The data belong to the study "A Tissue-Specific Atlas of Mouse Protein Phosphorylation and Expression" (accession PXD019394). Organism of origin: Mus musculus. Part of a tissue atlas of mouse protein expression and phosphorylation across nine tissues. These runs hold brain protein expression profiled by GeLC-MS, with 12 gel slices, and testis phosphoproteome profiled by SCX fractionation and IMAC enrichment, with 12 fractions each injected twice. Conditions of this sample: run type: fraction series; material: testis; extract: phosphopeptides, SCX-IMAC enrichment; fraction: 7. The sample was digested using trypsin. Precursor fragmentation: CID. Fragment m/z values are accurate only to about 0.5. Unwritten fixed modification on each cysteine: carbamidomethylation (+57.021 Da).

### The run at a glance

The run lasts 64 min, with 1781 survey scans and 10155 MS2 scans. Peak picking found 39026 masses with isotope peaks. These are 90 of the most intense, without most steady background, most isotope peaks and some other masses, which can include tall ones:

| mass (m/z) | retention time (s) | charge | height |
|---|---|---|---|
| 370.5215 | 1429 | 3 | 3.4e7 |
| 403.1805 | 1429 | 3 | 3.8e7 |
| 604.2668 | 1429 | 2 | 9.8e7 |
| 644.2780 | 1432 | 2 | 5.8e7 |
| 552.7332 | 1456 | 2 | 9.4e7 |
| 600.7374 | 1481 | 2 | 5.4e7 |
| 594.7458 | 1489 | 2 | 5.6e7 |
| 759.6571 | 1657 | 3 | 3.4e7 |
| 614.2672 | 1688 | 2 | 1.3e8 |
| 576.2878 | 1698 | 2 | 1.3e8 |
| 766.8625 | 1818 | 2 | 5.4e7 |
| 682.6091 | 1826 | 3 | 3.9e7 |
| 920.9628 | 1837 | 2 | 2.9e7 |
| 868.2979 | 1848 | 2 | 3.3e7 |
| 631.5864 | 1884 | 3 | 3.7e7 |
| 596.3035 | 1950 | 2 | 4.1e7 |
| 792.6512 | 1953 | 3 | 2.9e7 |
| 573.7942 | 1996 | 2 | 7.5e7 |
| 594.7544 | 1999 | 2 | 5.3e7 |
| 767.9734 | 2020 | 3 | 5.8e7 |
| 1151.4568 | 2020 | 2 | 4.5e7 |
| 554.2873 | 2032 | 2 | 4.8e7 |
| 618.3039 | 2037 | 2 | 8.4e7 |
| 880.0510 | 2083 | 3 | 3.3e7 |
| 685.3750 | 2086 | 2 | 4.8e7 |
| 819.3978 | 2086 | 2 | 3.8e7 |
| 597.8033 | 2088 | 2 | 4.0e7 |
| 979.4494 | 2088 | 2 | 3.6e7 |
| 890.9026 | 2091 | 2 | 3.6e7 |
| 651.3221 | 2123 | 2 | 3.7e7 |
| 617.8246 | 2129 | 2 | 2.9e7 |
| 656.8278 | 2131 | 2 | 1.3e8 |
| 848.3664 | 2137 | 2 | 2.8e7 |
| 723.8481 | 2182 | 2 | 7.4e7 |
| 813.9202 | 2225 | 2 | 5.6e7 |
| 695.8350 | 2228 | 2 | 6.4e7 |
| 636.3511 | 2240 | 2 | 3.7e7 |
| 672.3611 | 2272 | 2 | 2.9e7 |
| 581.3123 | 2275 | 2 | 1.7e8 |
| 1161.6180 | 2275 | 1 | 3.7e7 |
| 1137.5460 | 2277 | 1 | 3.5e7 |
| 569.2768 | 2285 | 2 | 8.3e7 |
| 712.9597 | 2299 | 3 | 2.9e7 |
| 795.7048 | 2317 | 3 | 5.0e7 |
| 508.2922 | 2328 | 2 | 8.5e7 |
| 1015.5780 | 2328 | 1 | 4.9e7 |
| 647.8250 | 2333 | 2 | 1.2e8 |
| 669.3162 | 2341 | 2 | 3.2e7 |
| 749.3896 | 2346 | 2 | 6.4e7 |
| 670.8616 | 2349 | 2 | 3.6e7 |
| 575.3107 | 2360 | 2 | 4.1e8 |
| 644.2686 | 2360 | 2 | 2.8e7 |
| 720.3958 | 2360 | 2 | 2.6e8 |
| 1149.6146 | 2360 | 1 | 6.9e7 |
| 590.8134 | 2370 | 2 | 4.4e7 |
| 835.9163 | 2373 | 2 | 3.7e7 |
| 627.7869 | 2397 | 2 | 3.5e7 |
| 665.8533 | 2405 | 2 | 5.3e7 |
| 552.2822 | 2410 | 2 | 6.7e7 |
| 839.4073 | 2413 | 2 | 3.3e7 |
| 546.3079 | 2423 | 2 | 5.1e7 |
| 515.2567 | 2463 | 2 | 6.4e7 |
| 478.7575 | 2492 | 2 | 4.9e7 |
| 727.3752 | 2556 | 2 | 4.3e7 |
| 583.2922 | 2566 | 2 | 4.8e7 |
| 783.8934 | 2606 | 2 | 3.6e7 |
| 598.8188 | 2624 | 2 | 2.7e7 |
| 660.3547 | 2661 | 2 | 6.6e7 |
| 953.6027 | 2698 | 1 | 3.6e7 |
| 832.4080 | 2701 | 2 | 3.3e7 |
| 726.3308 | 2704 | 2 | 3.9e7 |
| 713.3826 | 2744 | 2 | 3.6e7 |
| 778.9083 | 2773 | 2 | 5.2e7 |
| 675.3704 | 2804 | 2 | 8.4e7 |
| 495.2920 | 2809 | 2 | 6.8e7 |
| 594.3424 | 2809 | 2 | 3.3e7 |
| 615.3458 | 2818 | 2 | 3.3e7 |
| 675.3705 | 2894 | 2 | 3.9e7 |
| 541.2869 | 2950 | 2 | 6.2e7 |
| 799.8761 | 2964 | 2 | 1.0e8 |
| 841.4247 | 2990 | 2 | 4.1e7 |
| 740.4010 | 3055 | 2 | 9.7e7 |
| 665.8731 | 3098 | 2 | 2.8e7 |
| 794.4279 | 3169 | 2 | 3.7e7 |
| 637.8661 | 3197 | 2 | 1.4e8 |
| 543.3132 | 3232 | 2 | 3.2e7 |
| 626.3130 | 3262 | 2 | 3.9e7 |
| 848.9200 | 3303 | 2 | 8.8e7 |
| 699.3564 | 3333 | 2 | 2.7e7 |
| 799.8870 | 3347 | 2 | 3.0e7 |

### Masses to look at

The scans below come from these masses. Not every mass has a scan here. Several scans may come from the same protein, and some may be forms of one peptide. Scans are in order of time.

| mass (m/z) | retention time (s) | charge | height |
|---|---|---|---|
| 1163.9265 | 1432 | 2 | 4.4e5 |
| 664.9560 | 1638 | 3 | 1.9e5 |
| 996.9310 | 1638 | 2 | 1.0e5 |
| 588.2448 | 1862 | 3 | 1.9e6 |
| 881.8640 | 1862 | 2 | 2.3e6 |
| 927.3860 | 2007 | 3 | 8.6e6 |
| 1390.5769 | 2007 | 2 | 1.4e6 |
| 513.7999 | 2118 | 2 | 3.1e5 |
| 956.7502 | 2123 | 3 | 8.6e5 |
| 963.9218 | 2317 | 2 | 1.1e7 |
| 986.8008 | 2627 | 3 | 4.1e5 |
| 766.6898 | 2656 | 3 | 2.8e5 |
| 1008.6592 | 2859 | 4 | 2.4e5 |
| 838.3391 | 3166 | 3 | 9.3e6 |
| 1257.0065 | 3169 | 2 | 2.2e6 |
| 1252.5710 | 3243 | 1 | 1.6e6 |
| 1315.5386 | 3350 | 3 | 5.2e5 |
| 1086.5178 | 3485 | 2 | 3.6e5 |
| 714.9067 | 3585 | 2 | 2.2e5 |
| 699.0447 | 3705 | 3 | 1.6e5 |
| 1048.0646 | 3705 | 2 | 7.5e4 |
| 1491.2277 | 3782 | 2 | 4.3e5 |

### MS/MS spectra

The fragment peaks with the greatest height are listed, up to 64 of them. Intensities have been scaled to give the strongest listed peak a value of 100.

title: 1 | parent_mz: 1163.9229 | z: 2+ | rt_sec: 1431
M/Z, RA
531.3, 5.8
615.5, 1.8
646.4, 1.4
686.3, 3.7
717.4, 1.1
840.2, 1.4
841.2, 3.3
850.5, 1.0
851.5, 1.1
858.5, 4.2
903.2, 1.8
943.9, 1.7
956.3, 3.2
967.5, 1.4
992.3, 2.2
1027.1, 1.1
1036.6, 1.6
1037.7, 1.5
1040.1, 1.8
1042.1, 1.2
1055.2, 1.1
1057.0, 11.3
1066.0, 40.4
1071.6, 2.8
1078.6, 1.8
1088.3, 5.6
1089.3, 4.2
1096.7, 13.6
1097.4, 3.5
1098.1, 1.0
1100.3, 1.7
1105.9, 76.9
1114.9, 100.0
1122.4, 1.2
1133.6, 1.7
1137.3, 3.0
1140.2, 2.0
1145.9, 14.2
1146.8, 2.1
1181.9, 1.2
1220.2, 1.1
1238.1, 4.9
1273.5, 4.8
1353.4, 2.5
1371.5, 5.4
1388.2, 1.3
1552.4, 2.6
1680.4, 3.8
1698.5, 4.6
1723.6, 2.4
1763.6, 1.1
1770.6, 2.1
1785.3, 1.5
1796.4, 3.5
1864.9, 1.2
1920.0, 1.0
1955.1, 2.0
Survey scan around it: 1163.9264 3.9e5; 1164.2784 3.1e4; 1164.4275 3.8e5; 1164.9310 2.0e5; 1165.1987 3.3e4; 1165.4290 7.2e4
Interpreted peaks: 531.3 = y5; 1371.5 = y12; 841.2 = b8; 956.3 = b9; 1238.1 = b11; 1552.4 = b14; 1796.4 = b16; 1071.6 = y10-H2O; 1273.5 = y12-H3PO4; 1353.4 = y12-H2O; 1770.6 = y17-H3PO4; 686.3 = b7-H3PO4; 858.5 = b9-H3PO4; 1698.5 = b16-H3PO4; 1114.9 = parent-H3PO4 2+
Candidate: RQSSSS(+79.97)AGDS(+79.97)DGEQEDSPATR
Reliability: outside chance, 35%
Other contenders: RQSSS(+79.97)SAGDS(+79.97)DGEQEDSPATR, outside chance, 30%; RQSS(+79.97)SSAGDS(+79.97)DGEQEDSPATR, outside chance, 15%; RQS(+79.97)SSSAGDS(+79.97)DGEQEDSPATR, outside chance, 15%
The fragments leave the site open.
Source protein: N-alpha-acetyltransferase 38, NatC auxiliary subunit (Naa38, Q9D2U5)

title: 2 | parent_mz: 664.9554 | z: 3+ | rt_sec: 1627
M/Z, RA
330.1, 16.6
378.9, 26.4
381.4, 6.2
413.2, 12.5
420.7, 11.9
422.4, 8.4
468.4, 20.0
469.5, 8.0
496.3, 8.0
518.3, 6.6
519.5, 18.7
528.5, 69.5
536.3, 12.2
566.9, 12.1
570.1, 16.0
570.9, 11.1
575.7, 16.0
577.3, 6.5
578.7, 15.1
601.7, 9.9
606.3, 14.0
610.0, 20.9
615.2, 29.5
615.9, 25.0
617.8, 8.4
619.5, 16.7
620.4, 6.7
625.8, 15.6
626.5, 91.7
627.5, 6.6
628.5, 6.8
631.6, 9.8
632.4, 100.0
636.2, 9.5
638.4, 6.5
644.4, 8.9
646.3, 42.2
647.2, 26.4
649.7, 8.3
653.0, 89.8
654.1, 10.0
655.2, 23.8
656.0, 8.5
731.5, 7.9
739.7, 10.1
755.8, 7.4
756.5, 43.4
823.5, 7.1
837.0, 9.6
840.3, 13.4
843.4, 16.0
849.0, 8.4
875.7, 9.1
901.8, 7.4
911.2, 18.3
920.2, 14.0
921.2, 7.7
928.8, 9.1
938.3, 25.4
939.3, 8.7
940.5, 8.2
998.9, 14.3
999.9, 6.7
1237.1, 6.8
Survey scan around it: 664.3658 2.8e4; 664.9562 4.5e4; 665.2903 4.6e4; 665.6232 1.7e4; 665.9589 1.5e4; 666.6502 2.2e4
Interpreted peaks: 756.5 = y8; 378.9 = y8 2+; 843.4 = y9; 422.4 = y9 2+; 528.5 = y11 2+; 578.7 = y12 2+; 636.2 = y13 2+; 911.2 = y17 2+; 496.3 = b4; 938.3 = b8; 518.3 = b9 2+; 575.7 = b10 2+; 619.5 = b11 2+; 875.7 = b17 2+; 901.8 = y17-H2O 2+; 840.3 = b8-H3PO4; 920.2 = b8-H2O; 420.7 = b8-H3PO4 2+; 566.9 = b10-H2O 2+; 739.7 = b14 2+ or b15-H3PO4 2+; 632.4 = parent-H3PO4 3+; 921.2 = b8-H2O M+1; 939.3 = b8 M+1
Candidate: TAS(+79.97)RPEDTPDSPSGPSSPK
Reliability: favoured, 80%
Other contenders: T(+79.97)ASRPEDTPDSPSGPSSPK, outside chance, 20%
The fragments leave the site open.
Source protein: F-actin-uncapping protein LRRC16A (Carmil1, Q6EDY6)

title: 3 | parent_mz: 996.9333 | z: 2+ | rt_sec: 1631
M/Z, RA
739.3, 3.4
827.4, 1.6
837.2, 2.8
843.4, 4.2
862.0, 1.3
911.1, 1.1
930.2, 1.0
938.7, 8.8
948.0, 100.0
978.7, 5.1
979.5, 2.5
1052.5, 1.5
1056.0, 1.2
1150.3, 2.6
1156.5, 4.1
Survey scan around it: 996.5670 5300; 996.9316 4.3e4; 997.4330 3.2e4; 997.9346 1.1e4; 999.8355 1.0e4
Interpreted peaks: 843.4 = y9; 1156.5 = y12; 837.2 = b7; 938.7 = b8; 1150.3 = b10; 1052.5 = b10-H3PO4; 948.0 = parent-H3PO4 2+
Candidate: TAS(+79.97)RPEDTPDSPSGPSSPK
Reliability: favoured, 75%
Other contenders: T(+79.97)ASRPEDTPDSPSGPSSPK, outside chance, 10%; anything else, outside chance, 15%
The fragments leave the site open.
Source protein: F-actin-uncapping protein LRRC16A (Carmil1, Q6EDY6)

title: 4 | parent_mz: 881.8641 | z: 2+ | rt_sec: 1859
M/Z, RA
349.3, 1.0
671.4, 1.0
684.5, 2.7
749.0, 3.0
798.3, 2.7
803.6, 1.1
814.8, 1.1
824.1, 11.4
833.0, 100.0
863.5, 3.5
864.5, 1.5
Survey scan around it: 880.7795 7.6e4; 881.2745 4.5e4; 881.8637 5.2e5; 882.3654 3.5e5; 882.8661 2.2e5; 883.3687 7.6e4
Interpreted peaks: 349.3 = y3; 684.5 = y12 2+; 749.0 = y13 2+; 798.3 = y14 2+; 833.0 = parent-H3PO4 2+
Candidate: S(+79.97)VEMTEDDKVAESSR
Reliability: probable, 85%
Other contenders: anything else, outside chance, 15%
Source protein: Serine/threonine-protein kinase WNK3 (Wnk3, Q80XP9)

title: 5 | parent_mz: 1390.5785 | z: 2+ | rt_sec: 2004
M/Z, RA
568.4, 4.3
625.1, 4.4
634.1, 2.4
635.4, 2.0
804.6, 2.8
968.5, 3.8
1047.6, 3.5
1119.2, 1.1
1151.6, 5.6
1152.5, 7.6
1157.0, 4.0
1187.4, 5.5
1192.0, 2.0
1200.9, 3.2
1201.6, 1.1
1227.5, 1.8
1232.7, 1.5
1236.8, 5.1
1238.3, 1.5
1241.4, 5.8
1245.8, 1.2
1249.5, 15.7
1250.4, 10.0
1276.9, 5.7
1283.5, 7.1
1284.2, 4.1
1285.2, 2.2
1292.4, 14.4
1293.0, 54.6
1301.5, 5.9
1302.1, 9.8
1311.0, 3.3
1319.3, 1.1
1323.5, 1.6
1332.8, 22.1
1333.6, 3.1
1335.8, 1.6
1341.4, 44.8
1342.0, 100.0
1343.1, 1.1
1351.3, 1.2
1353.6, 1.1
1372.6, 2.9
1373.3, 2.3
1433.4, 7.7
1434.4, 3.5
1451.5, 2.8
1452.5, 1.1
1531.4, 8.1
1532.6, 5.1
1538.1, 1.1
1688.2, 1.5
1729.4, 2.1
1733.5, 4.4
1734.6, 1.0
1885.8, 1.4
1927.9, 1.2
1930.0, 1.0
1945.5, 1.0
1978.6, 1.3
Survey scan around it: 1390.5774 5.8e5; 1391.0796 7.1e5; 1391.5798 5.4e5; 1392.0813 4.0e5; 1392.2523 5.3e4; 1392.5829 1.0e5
Interpreted peaks: 568.4 = y6; 1249.5 = y13; 1451.5 = y15; 1733.5 = y17; 804.6 = b8; 1047.6 = b10; 1531.4 = b14; 1151.6 = y13-H3PO4; 1353.6 = y15-H3PO4; 1157.0 = y22-H2O 2+; 1152.5 = y23-H3PO4 2+; 1200.9 = y24-H3PO4 2+; 1236.8 = y25-H3PO4 2+; 1729.4 = b16-H3PO4; 1301.5 = a12; 1342.0 = parent-H3PO4 2+; 1250.4 = y13 M+1; 1452.5 = y15 M+1; 1532.6 = b14 M+1; 1734.6 = y17 M+1
Candidate: LPAPAKPEQDS(+79.97)DSDS(+79.97)EGAAEGPAGAPR
Reliability: probable, 85%
Other contenders: anything else, outside chance, 15%
Source protein: NFATC2-interacting protein (Nfatc2ip, O09130)

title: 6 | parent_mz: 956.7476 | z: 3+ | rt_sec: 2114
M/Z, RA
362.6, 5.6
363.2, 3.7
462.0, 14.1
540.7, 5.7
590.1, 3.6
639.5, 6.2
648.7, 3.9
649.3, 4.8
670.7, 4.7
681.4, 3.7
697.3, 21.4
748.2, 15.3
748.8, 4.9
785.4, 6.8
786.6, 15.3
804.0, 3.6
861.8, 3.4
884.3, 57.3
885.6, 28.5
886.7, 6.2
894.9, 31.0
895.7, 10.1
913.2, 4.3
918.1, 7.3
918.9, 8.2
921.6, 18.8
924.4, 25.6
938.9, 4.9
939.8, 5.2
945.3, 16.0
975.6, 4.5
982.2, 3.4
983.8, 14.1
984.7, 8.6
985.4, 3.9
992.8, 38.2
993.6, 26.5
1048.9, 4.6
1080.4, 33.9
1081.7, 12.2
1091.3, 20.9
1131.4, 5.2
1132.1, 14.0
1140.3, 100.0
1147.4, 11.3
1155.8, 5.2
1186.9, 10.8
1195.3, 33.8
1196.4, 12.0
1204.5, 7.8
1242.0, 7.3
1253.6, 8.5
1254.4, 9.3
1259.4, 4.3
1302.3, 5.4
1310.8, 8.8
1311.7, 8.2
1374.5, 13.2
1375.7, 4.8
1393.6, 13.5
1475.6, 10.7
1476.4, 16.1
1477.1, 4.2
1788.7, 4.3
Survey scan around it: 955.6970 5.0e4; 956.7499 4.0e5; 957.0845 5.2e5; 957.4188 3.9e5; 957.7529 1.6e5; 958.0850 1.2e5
Interpreted peaks: 884.3 = y8; 1080.4 = y10; 540.7 = y10 2+; 1393.6 = y13; 697.3 = y13 2+; 748.2 = y14 2+; 861.8 = y16 2+; 939.8 = y17 2+; 1140.3 = y21 2+; 1253.6 = y23 2+; 1310.8 = y24 2+; 363.2 = b3; 462.0 = b4; 590.1 = b5; 1259.4 = b11; 1374.5 = b12; 1475.6 = b13; 1788.7 = b16; 894.9 = b16 2+; 992.8 = b18 2+; 982.2 = y10-H3PO4; 983.8 = b18-H2O 2+; 786.6 = b14 2+ or y8-H3PO4; 885.6 = y9-H3PO4 or b16-H2O 2+; 1091.3 = y20 2+ or y21-H3PO4 2+; 1195.3 = y22-H2O 2+ or y22-NH3 2+; 924.4 = parent-H3PO4 3+; 1375.7 = b12 M+1
Candidate: SCDVQPSSERLDTPSEPVPSSSSS(+79.97)PR
Reliability: uncertain, 50%
Other contenders: SCDVQPSSERLDTPSEPVPSSSS(+79.97)SPR, outside chance, 15%; SCDVQPSSERLDTPSEPVPSSS(+79.97)SSPR, outside chance, 15%; SCDVQPSSERLDTPSEPVPSS(+79.97)SSSPR, outside chance, 15%
The fragments leave the site open.
Source protein: Sperm-associated antigen 8 (Spag8, Q3V0Q6)

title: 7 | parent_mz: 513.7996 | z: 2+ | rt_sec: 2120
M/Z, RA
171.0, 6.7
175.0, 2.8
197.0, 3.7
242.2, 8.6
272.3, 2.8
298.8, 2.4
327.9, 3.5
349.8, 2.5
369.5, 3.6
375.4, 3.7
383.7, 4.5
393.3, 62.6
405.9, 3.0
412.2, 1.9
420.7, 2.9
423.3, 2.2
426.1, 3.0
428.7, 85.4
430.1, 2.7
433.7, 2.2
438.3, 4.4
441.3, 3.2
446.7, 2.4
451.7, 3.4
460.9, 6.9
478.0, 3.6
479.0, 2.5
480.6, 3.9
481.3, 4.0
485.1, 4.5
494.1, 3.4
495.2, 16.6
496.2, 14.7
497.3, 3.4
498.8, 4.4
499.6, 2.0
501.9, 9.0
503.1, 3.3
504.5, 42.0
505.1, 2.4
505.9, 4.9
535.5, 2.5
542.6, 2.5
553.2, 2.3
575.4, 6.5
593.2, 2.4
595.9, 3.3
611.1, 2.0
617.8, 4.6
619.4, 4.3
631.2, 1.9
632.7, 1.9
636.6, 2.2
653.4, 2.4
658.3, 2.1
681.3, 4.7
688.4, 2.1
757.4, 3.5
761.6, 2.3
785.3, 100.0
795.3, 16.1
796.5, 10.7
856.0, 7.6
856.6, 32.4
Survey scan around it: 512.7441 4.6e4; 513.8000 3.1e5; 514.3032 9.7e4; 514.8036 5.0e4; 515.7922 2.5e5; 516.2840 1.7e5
Interpreted peaks: 375.4 = y3; 575.4 = y5; 688.4 = y6; 785.3 = y7; 393.3 = y7 2+; 856.6 = y8; 428.7 = y8 2+; 171.0 = b2; 242.2 = b3; 553.2 = b6; 504.5 = parent-H2O 2+
Candidate: AVAPLTVEAR
Reliability: secure, 99%
Source protein: Serine/threonine-protein kinase WNK3 (Wnk3, Q80XP9)

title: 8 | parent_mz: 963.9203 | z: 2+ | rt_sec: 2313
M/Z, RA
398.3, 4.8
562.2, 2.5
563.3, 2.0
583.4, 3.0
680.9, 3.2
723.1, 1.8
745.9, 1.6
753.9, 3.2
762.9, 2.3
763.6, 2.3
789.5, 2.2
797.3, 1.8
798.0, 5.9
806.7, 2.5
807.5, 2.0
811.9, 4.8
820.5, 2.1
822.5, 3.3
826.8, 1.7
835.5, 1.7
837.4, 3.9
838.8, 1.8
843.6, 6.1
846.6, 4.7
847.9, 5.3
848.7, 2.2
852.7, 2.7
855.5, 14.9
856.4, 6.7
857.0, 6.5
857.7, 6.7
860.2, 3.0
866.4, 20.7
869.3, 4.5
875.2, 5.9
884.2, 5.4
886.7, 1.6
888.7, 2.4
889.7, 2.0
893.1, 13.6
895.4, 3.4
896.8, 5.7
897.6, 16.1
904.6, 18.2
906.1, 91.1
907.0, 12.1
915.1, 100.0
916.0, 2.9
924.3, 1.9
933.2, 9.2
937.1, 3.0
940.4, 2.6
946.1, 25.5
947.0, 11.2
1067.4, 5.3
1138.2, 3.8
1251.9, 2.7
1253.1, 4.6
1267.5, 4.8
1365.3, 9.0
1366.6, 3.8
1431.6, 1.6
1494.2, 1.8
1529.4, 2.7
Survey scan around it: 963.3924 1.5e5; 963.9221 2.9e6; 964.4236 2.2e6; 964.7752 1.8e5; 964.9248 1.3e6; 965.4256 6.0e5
Interpreted peaks: 562.2 = y5; 789.5 = y7; 1529.4 = y13; 398.3 = b3; 1067.4 = b8; 1138.2 = b9; 1365.3 = b11; 904.6 = b15 2+; 1431.6 = y13-H3PO4; 822.5 = b7-H3PO4; 1267.5 = b11-H3PO4; 762.9 = b13-H3PO4 2+; 855.5 = b15-H3PO4 2+; 915.1 = parent-H3PO4 2+
Candidate: RLKSS(+79.97)TS(+79.97)FANIQENAT
Reliability: outside chance, 20%
Other contenders: RLKS(+79.97)STS(+79.97)FANIQENAT, outside chance, 20%; RLKS(+79.97)S(+79.97)TSFANIQENAT, outside chance, 20%; RLKSS(+79.97)T(+79.97)SFANIQENAT, outside chance, 10%; anything else, outside chance, 30%
The fragments leave the site open.
Source protein: Osteopetrosis-associated transmembrane protein 1 (Ostm1, Q8BGT0), if the peptide is right

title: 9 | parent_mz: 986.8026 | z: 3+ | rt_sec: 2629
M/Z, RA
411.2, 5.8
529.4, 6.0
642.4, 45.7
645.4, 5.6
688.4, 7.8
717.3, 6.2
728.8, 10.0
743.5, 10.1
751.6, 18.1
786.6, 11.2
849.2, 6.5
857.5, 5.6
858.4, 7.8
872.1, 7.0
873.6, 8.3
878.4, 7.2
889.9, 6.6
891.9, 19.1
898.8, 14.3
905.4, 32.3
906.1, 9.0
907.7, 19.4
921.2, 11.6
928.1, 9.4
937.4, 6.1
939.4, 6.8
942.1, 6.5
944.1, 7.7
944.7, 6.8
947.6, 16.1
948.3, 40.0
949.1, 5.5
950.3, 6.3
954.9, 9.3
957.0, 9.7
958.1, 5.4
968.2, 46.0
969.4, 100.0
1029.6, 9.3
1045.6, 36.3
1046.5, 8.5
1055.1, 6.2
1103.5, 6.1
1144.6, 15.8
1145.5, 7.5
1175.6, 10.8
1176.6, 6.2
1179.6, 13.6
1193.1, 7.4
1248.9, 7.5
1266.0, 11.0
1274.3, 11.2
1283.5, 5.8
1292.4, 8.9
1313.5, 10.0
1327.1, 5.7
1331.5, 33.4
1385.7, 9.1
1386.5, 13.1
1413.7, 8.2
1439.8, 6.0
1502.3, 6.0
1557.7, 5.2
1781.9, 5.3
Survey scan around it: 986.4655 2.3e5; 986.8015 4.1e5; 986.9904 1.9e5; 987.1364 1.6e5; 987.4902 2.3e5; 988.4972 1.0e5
Interpreted peaks: 1045.6 = y10; 1144.6 = y11; 751.6 = y15 2+; 891.9 = y18 2+; 1274.3 = y25 2+; 411.2 = b4; 950.3 = b9; 1175.6 = b11; 1385.7 = b13; 728.8 = b14 2+; 907.7 = b18 2+; 957.0 = b19 2+; 1248.9 = b25 2+; 1292.4 = b26 2+; 873.6 = y8-H2O; 858.4 = b18-H3PO4 2+; 1046.5 = y10 M+1; 1145.5 = y11 M+1
Candidate: AMHAPSTSS(+79.97)PQPLAGGNEVGPSTQLSSLR picked at isotope +1
Reliability: uncertain, 45%
Other contenders: AMHAPS(+79.97)TSSPQPLAGGNEVGPSTQLSSLR picked at isotope +1, outside chance, 15%; AMHAPSTS(+79.97)SPQPLAGGNEVGPSTQLSSLR picked at isotope +1, outside chance, 15%; AMHAPST(+79.97)SSPQPLAGGNEVGPSTQLSSLR picked at isotope +1, outside chance, 10%
The fragments leave the site open.
Source protein: Protein FAM221A (Fam221a, Q8C790)

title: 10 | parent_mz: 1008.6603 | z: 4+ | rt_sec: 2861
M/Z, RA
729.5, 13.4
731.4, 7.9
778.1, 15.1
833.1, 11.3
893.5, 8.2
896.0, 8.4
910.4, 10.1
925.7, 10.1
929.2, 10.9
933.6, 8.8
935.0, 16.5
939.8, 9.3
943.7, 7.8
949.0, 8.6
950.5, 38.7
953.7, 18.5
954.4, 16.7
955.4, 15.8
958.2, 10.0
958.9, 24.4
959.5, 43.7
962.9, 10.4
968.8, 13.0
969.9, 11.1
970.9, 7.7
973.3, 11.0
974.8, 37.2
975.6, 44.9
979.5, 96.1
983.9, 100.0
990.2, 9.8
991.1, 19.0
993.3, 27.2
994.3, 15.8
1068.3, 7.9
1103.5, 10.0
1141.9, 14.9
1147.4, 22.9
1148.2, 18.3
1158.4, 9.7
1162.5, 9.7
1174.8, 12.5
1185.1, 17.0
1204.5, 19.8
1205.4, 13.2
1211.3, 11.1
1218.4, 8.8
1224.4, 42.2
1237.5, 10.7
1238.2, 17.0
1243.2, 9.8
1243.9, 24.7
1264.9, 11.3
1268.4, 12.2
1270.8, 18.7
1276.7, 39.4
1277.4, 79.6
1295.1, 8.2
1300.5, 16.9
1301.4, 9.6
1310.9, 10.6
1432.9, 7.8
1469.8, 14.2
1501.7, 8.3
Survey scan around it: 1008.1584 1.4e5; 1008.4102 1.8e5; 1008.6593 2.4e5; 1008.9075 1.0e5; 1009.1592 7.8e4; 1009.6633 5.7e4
Interpreted peaks: 1068.3 = y19 2+; 1277.4 = b23 2+
Candidate: SSCEGTECQNGANCVDQGSRPVCQCLPGFGGPECEK
Reliability: uncertain, 60%
Other contenders: anything else, uncertain, 40%
Source protein: Slit homolog 1 protein (Slit1, Q80TR4), if the peptide is right

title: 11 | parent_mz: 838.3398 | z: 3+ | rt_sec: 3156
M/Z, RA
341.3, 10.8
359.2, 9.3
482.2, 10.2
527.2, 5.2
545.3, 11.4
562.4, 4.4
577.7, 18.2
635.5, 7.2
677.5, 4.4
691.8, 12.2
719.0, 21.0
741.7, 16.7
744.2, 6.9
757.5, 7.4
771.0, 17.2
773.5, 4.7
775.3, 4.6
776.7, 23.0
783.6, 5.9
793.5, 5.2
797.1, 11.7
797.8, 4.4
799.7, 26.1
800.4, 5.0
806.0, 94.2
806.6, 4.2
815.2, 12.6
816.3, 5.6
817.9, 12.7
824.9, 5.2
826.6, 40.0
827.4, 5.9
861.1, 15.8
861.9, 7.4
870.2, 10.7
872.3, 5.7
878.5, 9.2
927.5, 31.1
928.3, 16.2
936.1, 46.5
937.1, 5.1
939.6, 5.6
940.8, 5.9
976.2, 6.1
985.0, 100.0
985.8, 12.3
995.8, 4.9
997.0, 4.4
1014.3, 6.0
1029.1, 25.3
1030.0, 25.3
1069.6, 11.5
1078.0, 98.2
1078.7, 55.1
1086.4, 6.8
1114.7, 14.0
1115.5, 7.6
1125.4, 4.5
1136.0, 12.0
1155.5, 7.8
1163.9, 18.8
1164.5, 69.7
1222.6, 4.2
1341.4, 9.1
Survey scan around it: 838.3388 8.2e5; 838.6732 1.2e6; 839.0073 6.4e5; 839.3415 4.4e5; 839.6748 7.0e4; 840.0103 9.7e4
Interpreted peaks: 562.4 = y5; 577.7 = y9 2+; 635.5 = y10 2+; 691.8 = y11 2+; 741.7 = y12 2+; 985.0 = y16 2+; 1078.0 = y17 2+; 719.0 = y17 3+; 1163.9 = y19 2+; 776.7 = y19 3+; 359.2 = b4; 775.3 = b7; 827.4 = y7-NH3; 878.5 = y15-H3PO4 2+; 936.1 = y16-H3PO4 2+; 1029.1 = y17-H3PO4 2+; 1086.4 = y18-H3PO4 2+; 527.2 = b5-H2O; 1014.3 = b9-H2O; 826.6 = b14-H2O 2+; 545.3 = b5 or y5-NH3; 870.2 = y14 2+ or b15-H3PO4 2+; 927.5 = y15 2+ or b16-H3PO4 2+
Candidate: ADGDWDDQEVLDYFS(+79.97)DKESAK
Reliability: probable, 95%
Source protein: Bcl-2-associated transcription factor 1 (Bclaf1, Q8K019)

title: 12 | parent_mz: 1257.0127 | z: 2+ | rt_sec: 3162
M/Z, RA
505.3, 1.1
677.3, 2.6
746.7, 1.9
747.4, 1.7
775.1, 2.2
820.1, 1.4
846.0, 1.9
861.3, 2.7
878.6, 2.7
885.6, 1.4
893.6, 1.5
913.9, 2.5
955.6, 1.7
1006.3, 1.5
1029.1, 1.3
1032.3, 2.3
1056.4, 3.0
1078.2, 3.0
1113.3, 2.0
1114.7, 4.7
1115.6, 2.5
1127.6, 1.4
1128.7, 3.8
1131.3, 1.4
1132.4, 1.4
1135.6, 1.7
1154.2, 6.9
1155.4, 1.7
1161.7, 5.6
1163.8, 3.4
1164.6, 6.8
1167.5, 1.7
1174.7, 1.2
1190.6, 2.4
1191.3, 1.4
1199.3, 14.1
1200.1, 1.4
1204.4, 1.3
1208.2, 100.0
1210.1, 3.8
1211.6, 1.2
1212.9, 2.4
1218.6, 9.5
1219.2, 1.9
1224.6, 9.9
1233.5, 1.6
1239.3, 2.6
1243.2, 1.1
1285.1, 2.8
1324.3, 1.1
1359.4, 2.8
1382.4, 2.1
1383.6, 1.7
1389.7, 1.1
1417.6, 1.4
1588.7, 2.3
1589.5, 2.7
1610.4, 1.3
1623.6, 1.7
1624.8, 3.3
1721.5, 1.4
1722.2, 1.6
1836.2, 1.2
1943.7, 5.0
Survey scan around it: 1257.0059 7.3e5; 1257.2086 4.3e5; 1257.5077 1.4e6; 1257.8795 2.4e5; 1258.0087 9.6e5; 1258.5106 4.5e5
Interpreted peaks: 677.3 = y6; 1154.2 = y9; 1382.4 = y11; 1163.8 = y19 2+; 775.1 = b7; 1032.3 = b9; 1359.4 = b12; 1056.4 = y9-H3PO4; 1383.6 = y12-H3PO4; 878.6 = y15-H3PO4 2+; 1208.2 = parent-H3PO4 2+
Candidate: ADGDWDDQEVLDYFS(+79.97)DKESAK
Reliability: probable, 90%
Other contenders: ADGDWDDQEVLDYFSDKES(+79.97)AK, outside chance, 10%
The fragments leave the site open.
Source protein: Bcl-2-associated transcription factor 1 (Bclaf1, Q8K019)

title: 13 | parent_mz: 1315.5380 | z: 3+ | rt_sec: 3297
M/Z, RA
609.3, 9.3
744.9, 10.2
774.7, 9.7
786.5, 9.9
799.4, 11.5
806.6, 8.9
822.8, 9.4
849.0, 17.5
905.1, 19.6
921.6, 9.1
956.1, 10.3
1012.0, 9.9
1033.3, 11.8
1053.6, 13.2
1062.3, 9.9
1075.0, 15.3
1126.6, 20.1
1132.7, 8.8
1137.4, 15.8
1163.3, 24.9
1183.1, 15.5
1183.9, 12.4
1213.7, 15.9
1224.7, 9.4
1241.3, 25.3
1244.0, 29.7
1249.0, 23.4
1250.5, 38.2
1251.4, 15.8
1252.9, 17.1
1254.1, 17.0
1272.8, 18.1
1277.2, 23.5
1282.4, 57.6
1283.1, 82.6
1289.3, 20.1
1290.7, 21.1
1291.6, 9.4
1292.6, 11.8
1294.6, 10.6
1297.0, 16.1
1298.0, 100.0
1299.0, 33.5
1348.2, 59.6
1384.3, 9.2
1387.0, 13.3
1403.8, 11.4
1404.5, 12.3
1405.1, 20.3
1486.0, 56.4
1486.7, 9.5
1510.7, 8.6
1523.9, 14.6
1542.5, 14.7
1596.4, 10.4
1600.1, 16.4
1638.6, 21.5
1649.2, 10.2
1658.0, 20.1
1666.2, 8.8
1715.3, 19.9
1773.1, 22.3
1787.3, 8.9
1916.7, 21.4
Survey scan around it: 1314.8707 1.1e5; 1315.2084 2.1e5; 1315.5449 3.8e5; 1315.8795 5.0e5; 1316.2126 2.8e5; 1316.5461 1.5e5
Interpreted peaks: 806.6 = y6; 921.6 = y7; 905.1 = y14 2+; 1033.3 = y16 2+; 1126.6 = y18 2+; 1241.3 = y20 2+; 1298.0 = y21 2+; 1348.2 = y22 2+; 1405.1 = y23 2+; 1486.0 = y24 2+; 1542.5 = y25 2+; 1600.1 = y26 2+; 1658.0 = y27 2+; 1715.3 = y28 2+; 1773.1 = y29 2+; 1249.0 = y31 3+; 1137.4 = b10; 1250.5 = b11; 799.4 = y13-H3PO4 2+; 1666.2 = y28-H3PO4 2+; 1283.1 = parent-H3PO4 3+; 1251.4 = b11 M+1
Candidate: AEAEDDDDLYIVDNN(+0.98)GEEQLFDCS(+79.97)GQDFENKLR
Reliability: favoured, 80%
Other contenders: AEAEDDDDLYIVDN(+0.98)NGEEQLFDCS(+79.97)GQDFENKLR, outside chance, 10%
Source protein: Probable helicase senataxin (Setx, A2AKX3)

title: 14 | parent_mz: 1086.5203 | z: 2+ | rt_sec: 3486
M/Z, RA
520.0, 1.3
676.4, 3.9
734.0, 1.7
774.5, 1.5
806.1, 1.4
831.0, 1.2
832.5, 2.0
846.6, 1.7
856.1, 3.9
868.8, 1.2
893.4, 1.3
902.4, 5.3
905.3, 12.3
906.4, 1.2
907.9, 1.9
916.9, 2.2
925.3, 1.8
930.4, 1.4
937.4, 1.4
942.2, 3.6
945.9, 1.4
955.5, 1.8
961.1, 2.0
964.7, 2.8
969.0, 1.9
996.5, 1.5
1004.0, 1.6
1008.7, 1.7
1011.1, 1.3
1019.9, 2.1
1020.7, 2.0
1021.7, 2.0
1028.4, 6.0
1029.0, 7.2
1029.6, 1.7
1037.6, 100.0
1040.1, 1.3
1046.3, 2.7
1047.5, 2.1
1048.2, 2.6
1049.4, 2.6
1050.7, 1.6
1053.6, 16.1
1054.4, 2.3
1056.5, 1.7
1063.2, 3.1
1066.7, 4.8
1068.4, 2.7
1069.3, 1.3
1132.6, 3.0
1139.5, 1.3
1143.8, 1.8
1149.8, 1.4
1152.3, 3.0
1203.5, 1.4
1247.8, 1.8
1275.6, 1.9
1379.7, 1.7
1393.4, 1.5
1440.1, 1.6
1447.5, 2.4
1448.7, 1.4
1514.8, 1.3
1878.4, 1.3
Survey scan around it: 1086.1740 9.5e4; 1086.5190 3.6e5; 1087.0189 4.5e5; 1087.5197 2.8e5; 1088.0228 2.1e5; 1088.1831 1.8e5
Interpreted peaks: 1132.6 = y10; 902.4 = y16 2+; 942.2 = b9-H3PO4; 1152.3 = b10-NH3; 964.7 = b18-H3PO4 2+; 1037.6 = parent-H3PO4 2+
Candidate: S(+79.97)NSGRELTDEEILASVMIK
Reliability: favoured, 70%
Other contenders: SNS(+79.97)GRELTDEEILASVMIK, outside chance, 15%
The fragments leave the site open.
Source protein: WD repeat-containing protein 44 (Wdr44, Q6NVE8)

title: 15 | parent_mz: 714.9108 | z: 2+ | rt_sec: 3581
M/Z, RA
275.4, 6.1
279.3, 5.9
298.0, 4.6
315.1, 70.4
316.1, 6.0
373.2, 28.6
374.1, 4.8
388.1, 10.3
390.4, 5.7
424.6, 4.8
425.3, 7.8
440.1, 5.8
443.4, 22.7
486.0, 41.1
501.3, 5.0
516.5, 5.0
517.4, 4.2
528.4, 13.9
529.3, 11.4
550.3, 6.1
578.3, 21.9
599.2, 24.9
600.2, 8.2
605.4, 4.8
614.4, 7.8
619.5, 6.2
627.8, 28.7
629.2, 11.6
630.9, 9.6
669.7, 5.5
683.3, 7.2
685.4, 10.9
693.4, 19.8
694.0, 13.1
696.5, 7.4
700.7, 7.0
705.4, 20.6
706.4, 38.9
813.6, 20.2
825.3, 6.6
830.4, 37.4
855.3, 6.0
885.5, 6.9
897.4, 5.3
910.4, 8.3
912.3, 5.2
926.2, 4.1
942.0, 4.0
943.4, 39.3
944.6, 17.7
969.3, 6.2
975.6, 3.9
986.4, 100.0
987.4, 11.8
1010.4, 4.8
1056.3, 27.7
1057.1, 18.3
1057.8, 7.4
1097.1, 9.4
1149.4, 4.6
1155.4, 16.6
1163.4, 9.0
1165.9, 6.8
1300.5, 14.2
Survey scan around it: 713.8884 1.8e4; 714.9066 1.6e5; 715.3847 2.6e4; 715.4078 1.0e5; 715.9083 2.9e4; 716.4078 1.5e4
Interpreted peaks: 315.1 = y3; 443.4 = y4; 830.4 = y7; 943.4 = y8; 1056.3 = y9; 1155.4 = y10; 578.3 = y10 2+; 627.8 = y11 2+; 373.2 = b3; 486.0 = b4; 599.2 = b5; 986.4 = b8; 298.0 = y3-NH3; 425.3 = y4-H2O; 855.3 = b7-H2O; 969.3 = b8-NH3; 374.1 = b3 M+1; 600.2 = b5 M+1; 987.4 = b8 M+1; 1057.1 = y9 M+1
Candidate: (+43.01)-MVVLLCNLKPAK
Reliability: probable, 90%
Source protein: Aminoacyl tRNA synthase complex-interacting multifunctional protein 1 (Aimp1, P31230)

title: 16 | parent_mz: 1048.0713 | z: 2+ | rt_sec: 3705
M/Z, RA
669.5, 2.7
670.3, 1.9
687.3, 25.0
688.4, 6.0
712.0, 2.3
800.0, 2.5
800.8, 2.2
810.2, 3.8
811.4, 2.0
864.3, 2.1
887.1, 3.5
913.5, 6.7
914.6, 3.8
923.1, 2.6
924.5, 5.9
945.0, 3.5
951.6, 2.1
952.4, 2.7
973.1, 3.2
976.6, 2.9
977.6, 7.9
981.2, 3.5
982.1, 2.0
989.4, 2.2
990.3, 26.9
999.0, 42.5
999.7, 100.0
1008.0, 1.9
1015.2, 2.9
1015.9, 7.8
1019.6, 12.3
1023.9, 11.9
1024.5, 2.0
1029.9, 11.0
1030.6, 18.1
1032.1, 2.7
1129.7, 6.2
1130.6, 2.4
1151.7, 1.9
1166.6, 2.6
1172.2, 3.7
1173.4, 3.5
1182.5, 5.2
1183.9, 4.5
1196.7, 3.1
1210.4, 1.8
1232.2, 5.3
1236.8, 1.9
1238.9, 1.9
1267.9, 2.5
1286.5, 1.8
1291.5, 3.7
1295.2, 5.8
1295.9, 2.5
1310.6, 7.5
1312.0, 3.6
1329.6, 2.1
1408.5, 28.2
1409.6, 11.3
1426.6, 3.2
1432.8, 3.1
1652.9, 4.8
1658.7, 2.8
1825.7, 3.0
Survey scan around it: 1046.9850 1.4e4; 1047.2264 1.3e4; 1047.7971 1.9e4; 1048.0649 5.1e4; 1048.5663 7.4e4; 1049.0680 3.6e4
Interpreted peaks: 687.3 = y7; 913.5 = y9; 1432.8 = y14; 810.2 = b6; 1182.5 = b10; 1408.5 = b12; 1310.6 = b12-H3PO4; 1652.9 = b16-H3PO4; 952.4 = a8; 999.0 = parent-H3PO4 2+; 688.4 = y7 M+1; 811.4 = b6 M+1; 914.6 = y9 M+1; 1409.6 = b12 M+1
Candidate: RLS(+79.97)LLFLGSDIIPGSTPTK
Reliability: probable, 95%
Source protein: Ral guanine nucleotide dissociation stimulator-like 1 (Rgl1, Q60695)

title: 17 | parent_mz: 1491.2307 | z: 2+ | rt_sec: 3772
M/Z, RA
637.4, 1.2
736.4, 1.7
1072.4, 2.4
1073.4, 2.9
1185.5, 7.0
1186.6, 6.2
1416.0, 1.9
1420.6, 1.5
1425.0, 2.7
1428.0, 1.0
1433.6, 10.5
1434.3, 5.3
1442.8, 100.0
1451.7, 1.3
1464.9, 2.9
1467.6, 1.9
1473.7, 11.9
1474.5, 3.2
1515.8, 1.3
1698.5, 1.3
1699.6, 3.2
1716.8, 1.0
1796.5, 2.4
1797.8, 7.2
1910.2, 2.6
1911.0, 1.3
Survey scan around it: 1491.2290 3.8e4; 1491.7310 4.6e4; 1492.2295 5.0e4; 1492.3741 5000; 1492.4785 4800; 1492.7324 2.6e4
Interpreted peaks: 1072.4 = y10; 1185.5 = y11; 1910.2 = b18; 1186.6 = y11 M+1; 1911.0 = b18 M+1
Candidate: TRS(+79.97)PDVISSASTALSQDIPEIASEALSR
Reliability: uncertain, 45%
Other contenders: anything else, uncertain, 55%
Source protein: Enhancer of mRNA-decapping protein 4 (Edc4, Q3UJB9), if the peptide is right

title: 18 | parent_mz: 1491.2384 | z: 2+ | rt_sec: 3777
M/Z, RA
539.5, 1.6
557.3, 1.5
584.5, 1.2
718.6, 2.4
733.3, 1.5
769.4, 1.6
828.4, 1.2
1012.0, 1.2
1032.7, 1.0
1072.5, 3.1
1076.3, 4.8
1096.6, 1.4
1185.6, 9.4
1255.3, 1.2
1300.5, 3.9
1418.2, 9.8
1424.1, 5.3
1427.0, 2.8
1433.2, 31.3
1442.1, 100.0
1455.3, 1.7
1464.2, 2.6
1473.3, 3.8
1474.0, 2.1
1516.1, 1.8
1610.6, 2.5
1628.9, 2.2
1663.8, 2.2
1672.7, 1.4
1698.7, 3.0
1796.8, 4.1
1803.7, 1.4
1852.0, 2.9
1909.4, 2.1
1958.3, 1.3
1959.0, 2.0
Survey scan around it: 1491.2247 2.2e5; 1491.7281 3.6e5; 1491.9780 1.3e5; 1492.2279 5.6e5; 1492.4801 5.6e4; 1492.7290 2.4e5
Interpreted peaks: 733.3 = y7; 1072.5 = y10; 1185.6 = y11; 1300.5 = y12; 1628.9 = y15; 1959.0 = y19; 769.4 = b7; 1796.8 = b17; 1663.8 = b16-H2O; 1698.7 = b17-H3PO4; 1442.1 = parent-H3PO4 2+
Candidate: TRSPDVISS(+79.97)ASTALSQDIPEIASEALSR
Reliability: outside chance, 30%
Other contenders: TRSPDVIS(+79.97)SASTALSQDIPEIASEALSR, outside chance, 25%; TRS(+79.97)PDVISSASTALSQDIPEIASEALSR, outside chance, 10%; TRSPDVISSAS(+79.97)TALSQDIPEIASEALSR, outside chance, 10%; anything else, outside chance, 25%
The fragments leave the site open.
Source protein: Enhancer of mRNA-decapping protein 4 (Edc4, Q3UJB9)

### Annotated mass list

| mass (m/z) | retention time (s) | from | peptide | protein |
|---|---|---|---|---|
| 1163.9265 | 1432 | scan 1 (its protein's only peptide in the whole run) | RQSSSS(+79.97)AGDS(+79.97)DGEQEDSPATR (site uncertain) | Naa38 (rests on one peptide) |
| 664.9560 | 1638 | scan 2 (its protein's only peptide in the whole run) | TAS(+79.97)RPEDTPDSPSGPSSPK (site uncertain) | Carmil1 (rests on one peptide) |
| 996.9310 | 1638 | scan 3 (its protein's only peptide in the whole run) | TAS(+79.97)RPEDTPDSPSGPSSPK (site uncertain) | Carmil1 (rests on one peptide) |
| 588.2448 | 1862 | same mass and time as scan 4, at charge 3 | S(+79.97)VEMTEDDKVAESSR | Wnk3 |
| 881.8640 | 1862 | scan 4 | S(+79.97)VEMTEDDKVAESSR | Wnk3 |
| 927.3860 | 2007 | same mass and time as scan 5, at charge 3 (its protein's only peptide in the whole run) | LPAPAKPEQDS(+79.97)DSDS(+79.97)EGAAEGPAGAPR | Nfatc2ip (rests on one peptide) |
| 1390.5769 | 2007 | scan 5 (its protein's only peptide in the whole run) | LPAPAKPEQDS(+79.97)DSDS(+79.97)EGAAEGPAGAPR | Nfatc2ip (rests on one peptide) |
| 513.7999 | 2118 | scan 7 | AVAPLTVEAR | Wnk3 |
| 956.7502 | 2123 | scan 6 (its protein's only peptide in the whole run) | SCDVQPSSERLDTPSEPVPSSSSS(+79.97)PR (site uncertain) | Spag8 (rests on one peptide) |
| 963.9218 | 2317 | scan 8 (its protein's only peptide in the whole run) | RLKSS(+79.97)TS(+79.97)FANIQENAT (only a guess) | Ostm1, if the peptide is right (rests on one peptide) |
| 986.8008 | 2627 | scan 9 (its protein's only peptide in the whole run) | AMHAPSTSS(+79.97)PQPLAGGNEVGPSTQLSSLR picked at isotope +1 (site uncertain) | Fam221a (rests on one peptide) |
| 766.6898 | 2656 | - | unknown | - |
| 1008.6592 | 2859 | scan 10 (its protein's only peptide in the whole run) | SSCEGTECQNGANCVDQGSRPVCQCLPGFGGPECEK (uncertain) | Slit1, if the peptide is right (rests on one peptide) |
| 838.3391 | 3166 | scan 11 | ADGDWDDQEVLDYFS(+79.97)DKESAK | Bclaf1 |
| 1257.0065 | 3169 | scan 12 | ADGDWDDQEVLDYFS(+79.97)DKESAK (site uncertain) | Bclaf1 |
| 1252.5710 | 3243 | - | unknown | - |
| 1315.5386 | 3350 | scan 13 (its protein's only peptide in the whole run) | AEAEDDDDLYIVDNN(+0.98)GEEQLFDCS(+79.97)GQDFENKLR (uncertain) | Setx (rests on one peptide) |
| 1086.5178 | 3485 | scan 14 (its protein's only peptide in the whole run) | S(+79.97)NSGRELTDEEILASVMIK (site uncertain) | Wdr44 (rests on one peptide) |
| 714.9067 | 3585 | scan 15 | (+43.01)-MVVLLCNLKPAK | Aimp1 |
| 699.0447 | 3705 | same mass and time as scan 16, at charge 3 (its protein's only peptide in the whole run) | RLS(+79.97)LLFLGSDIIPGSTPTK | Rgl1 (rests on one peptide) |
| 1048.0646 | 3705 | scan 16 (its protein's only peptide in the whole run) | RLS(+79.97)LLFLGSDIIPGSTPTK | Rgl1 (rests on one peptide) |
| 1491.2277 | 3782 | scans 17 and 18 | TRS(+79.97)PDVISSASTALSQDIPEIASEALSR (only a guess) | Edc4, if the peptide is right |

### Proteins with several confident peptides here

- Scans 4 and 7: 2 peptides of Serine/threonine-protein kinase WNK3 (Wnk3, Q80XP9). These scans cover residues 29-38 and 62-76 of its 1757 residues.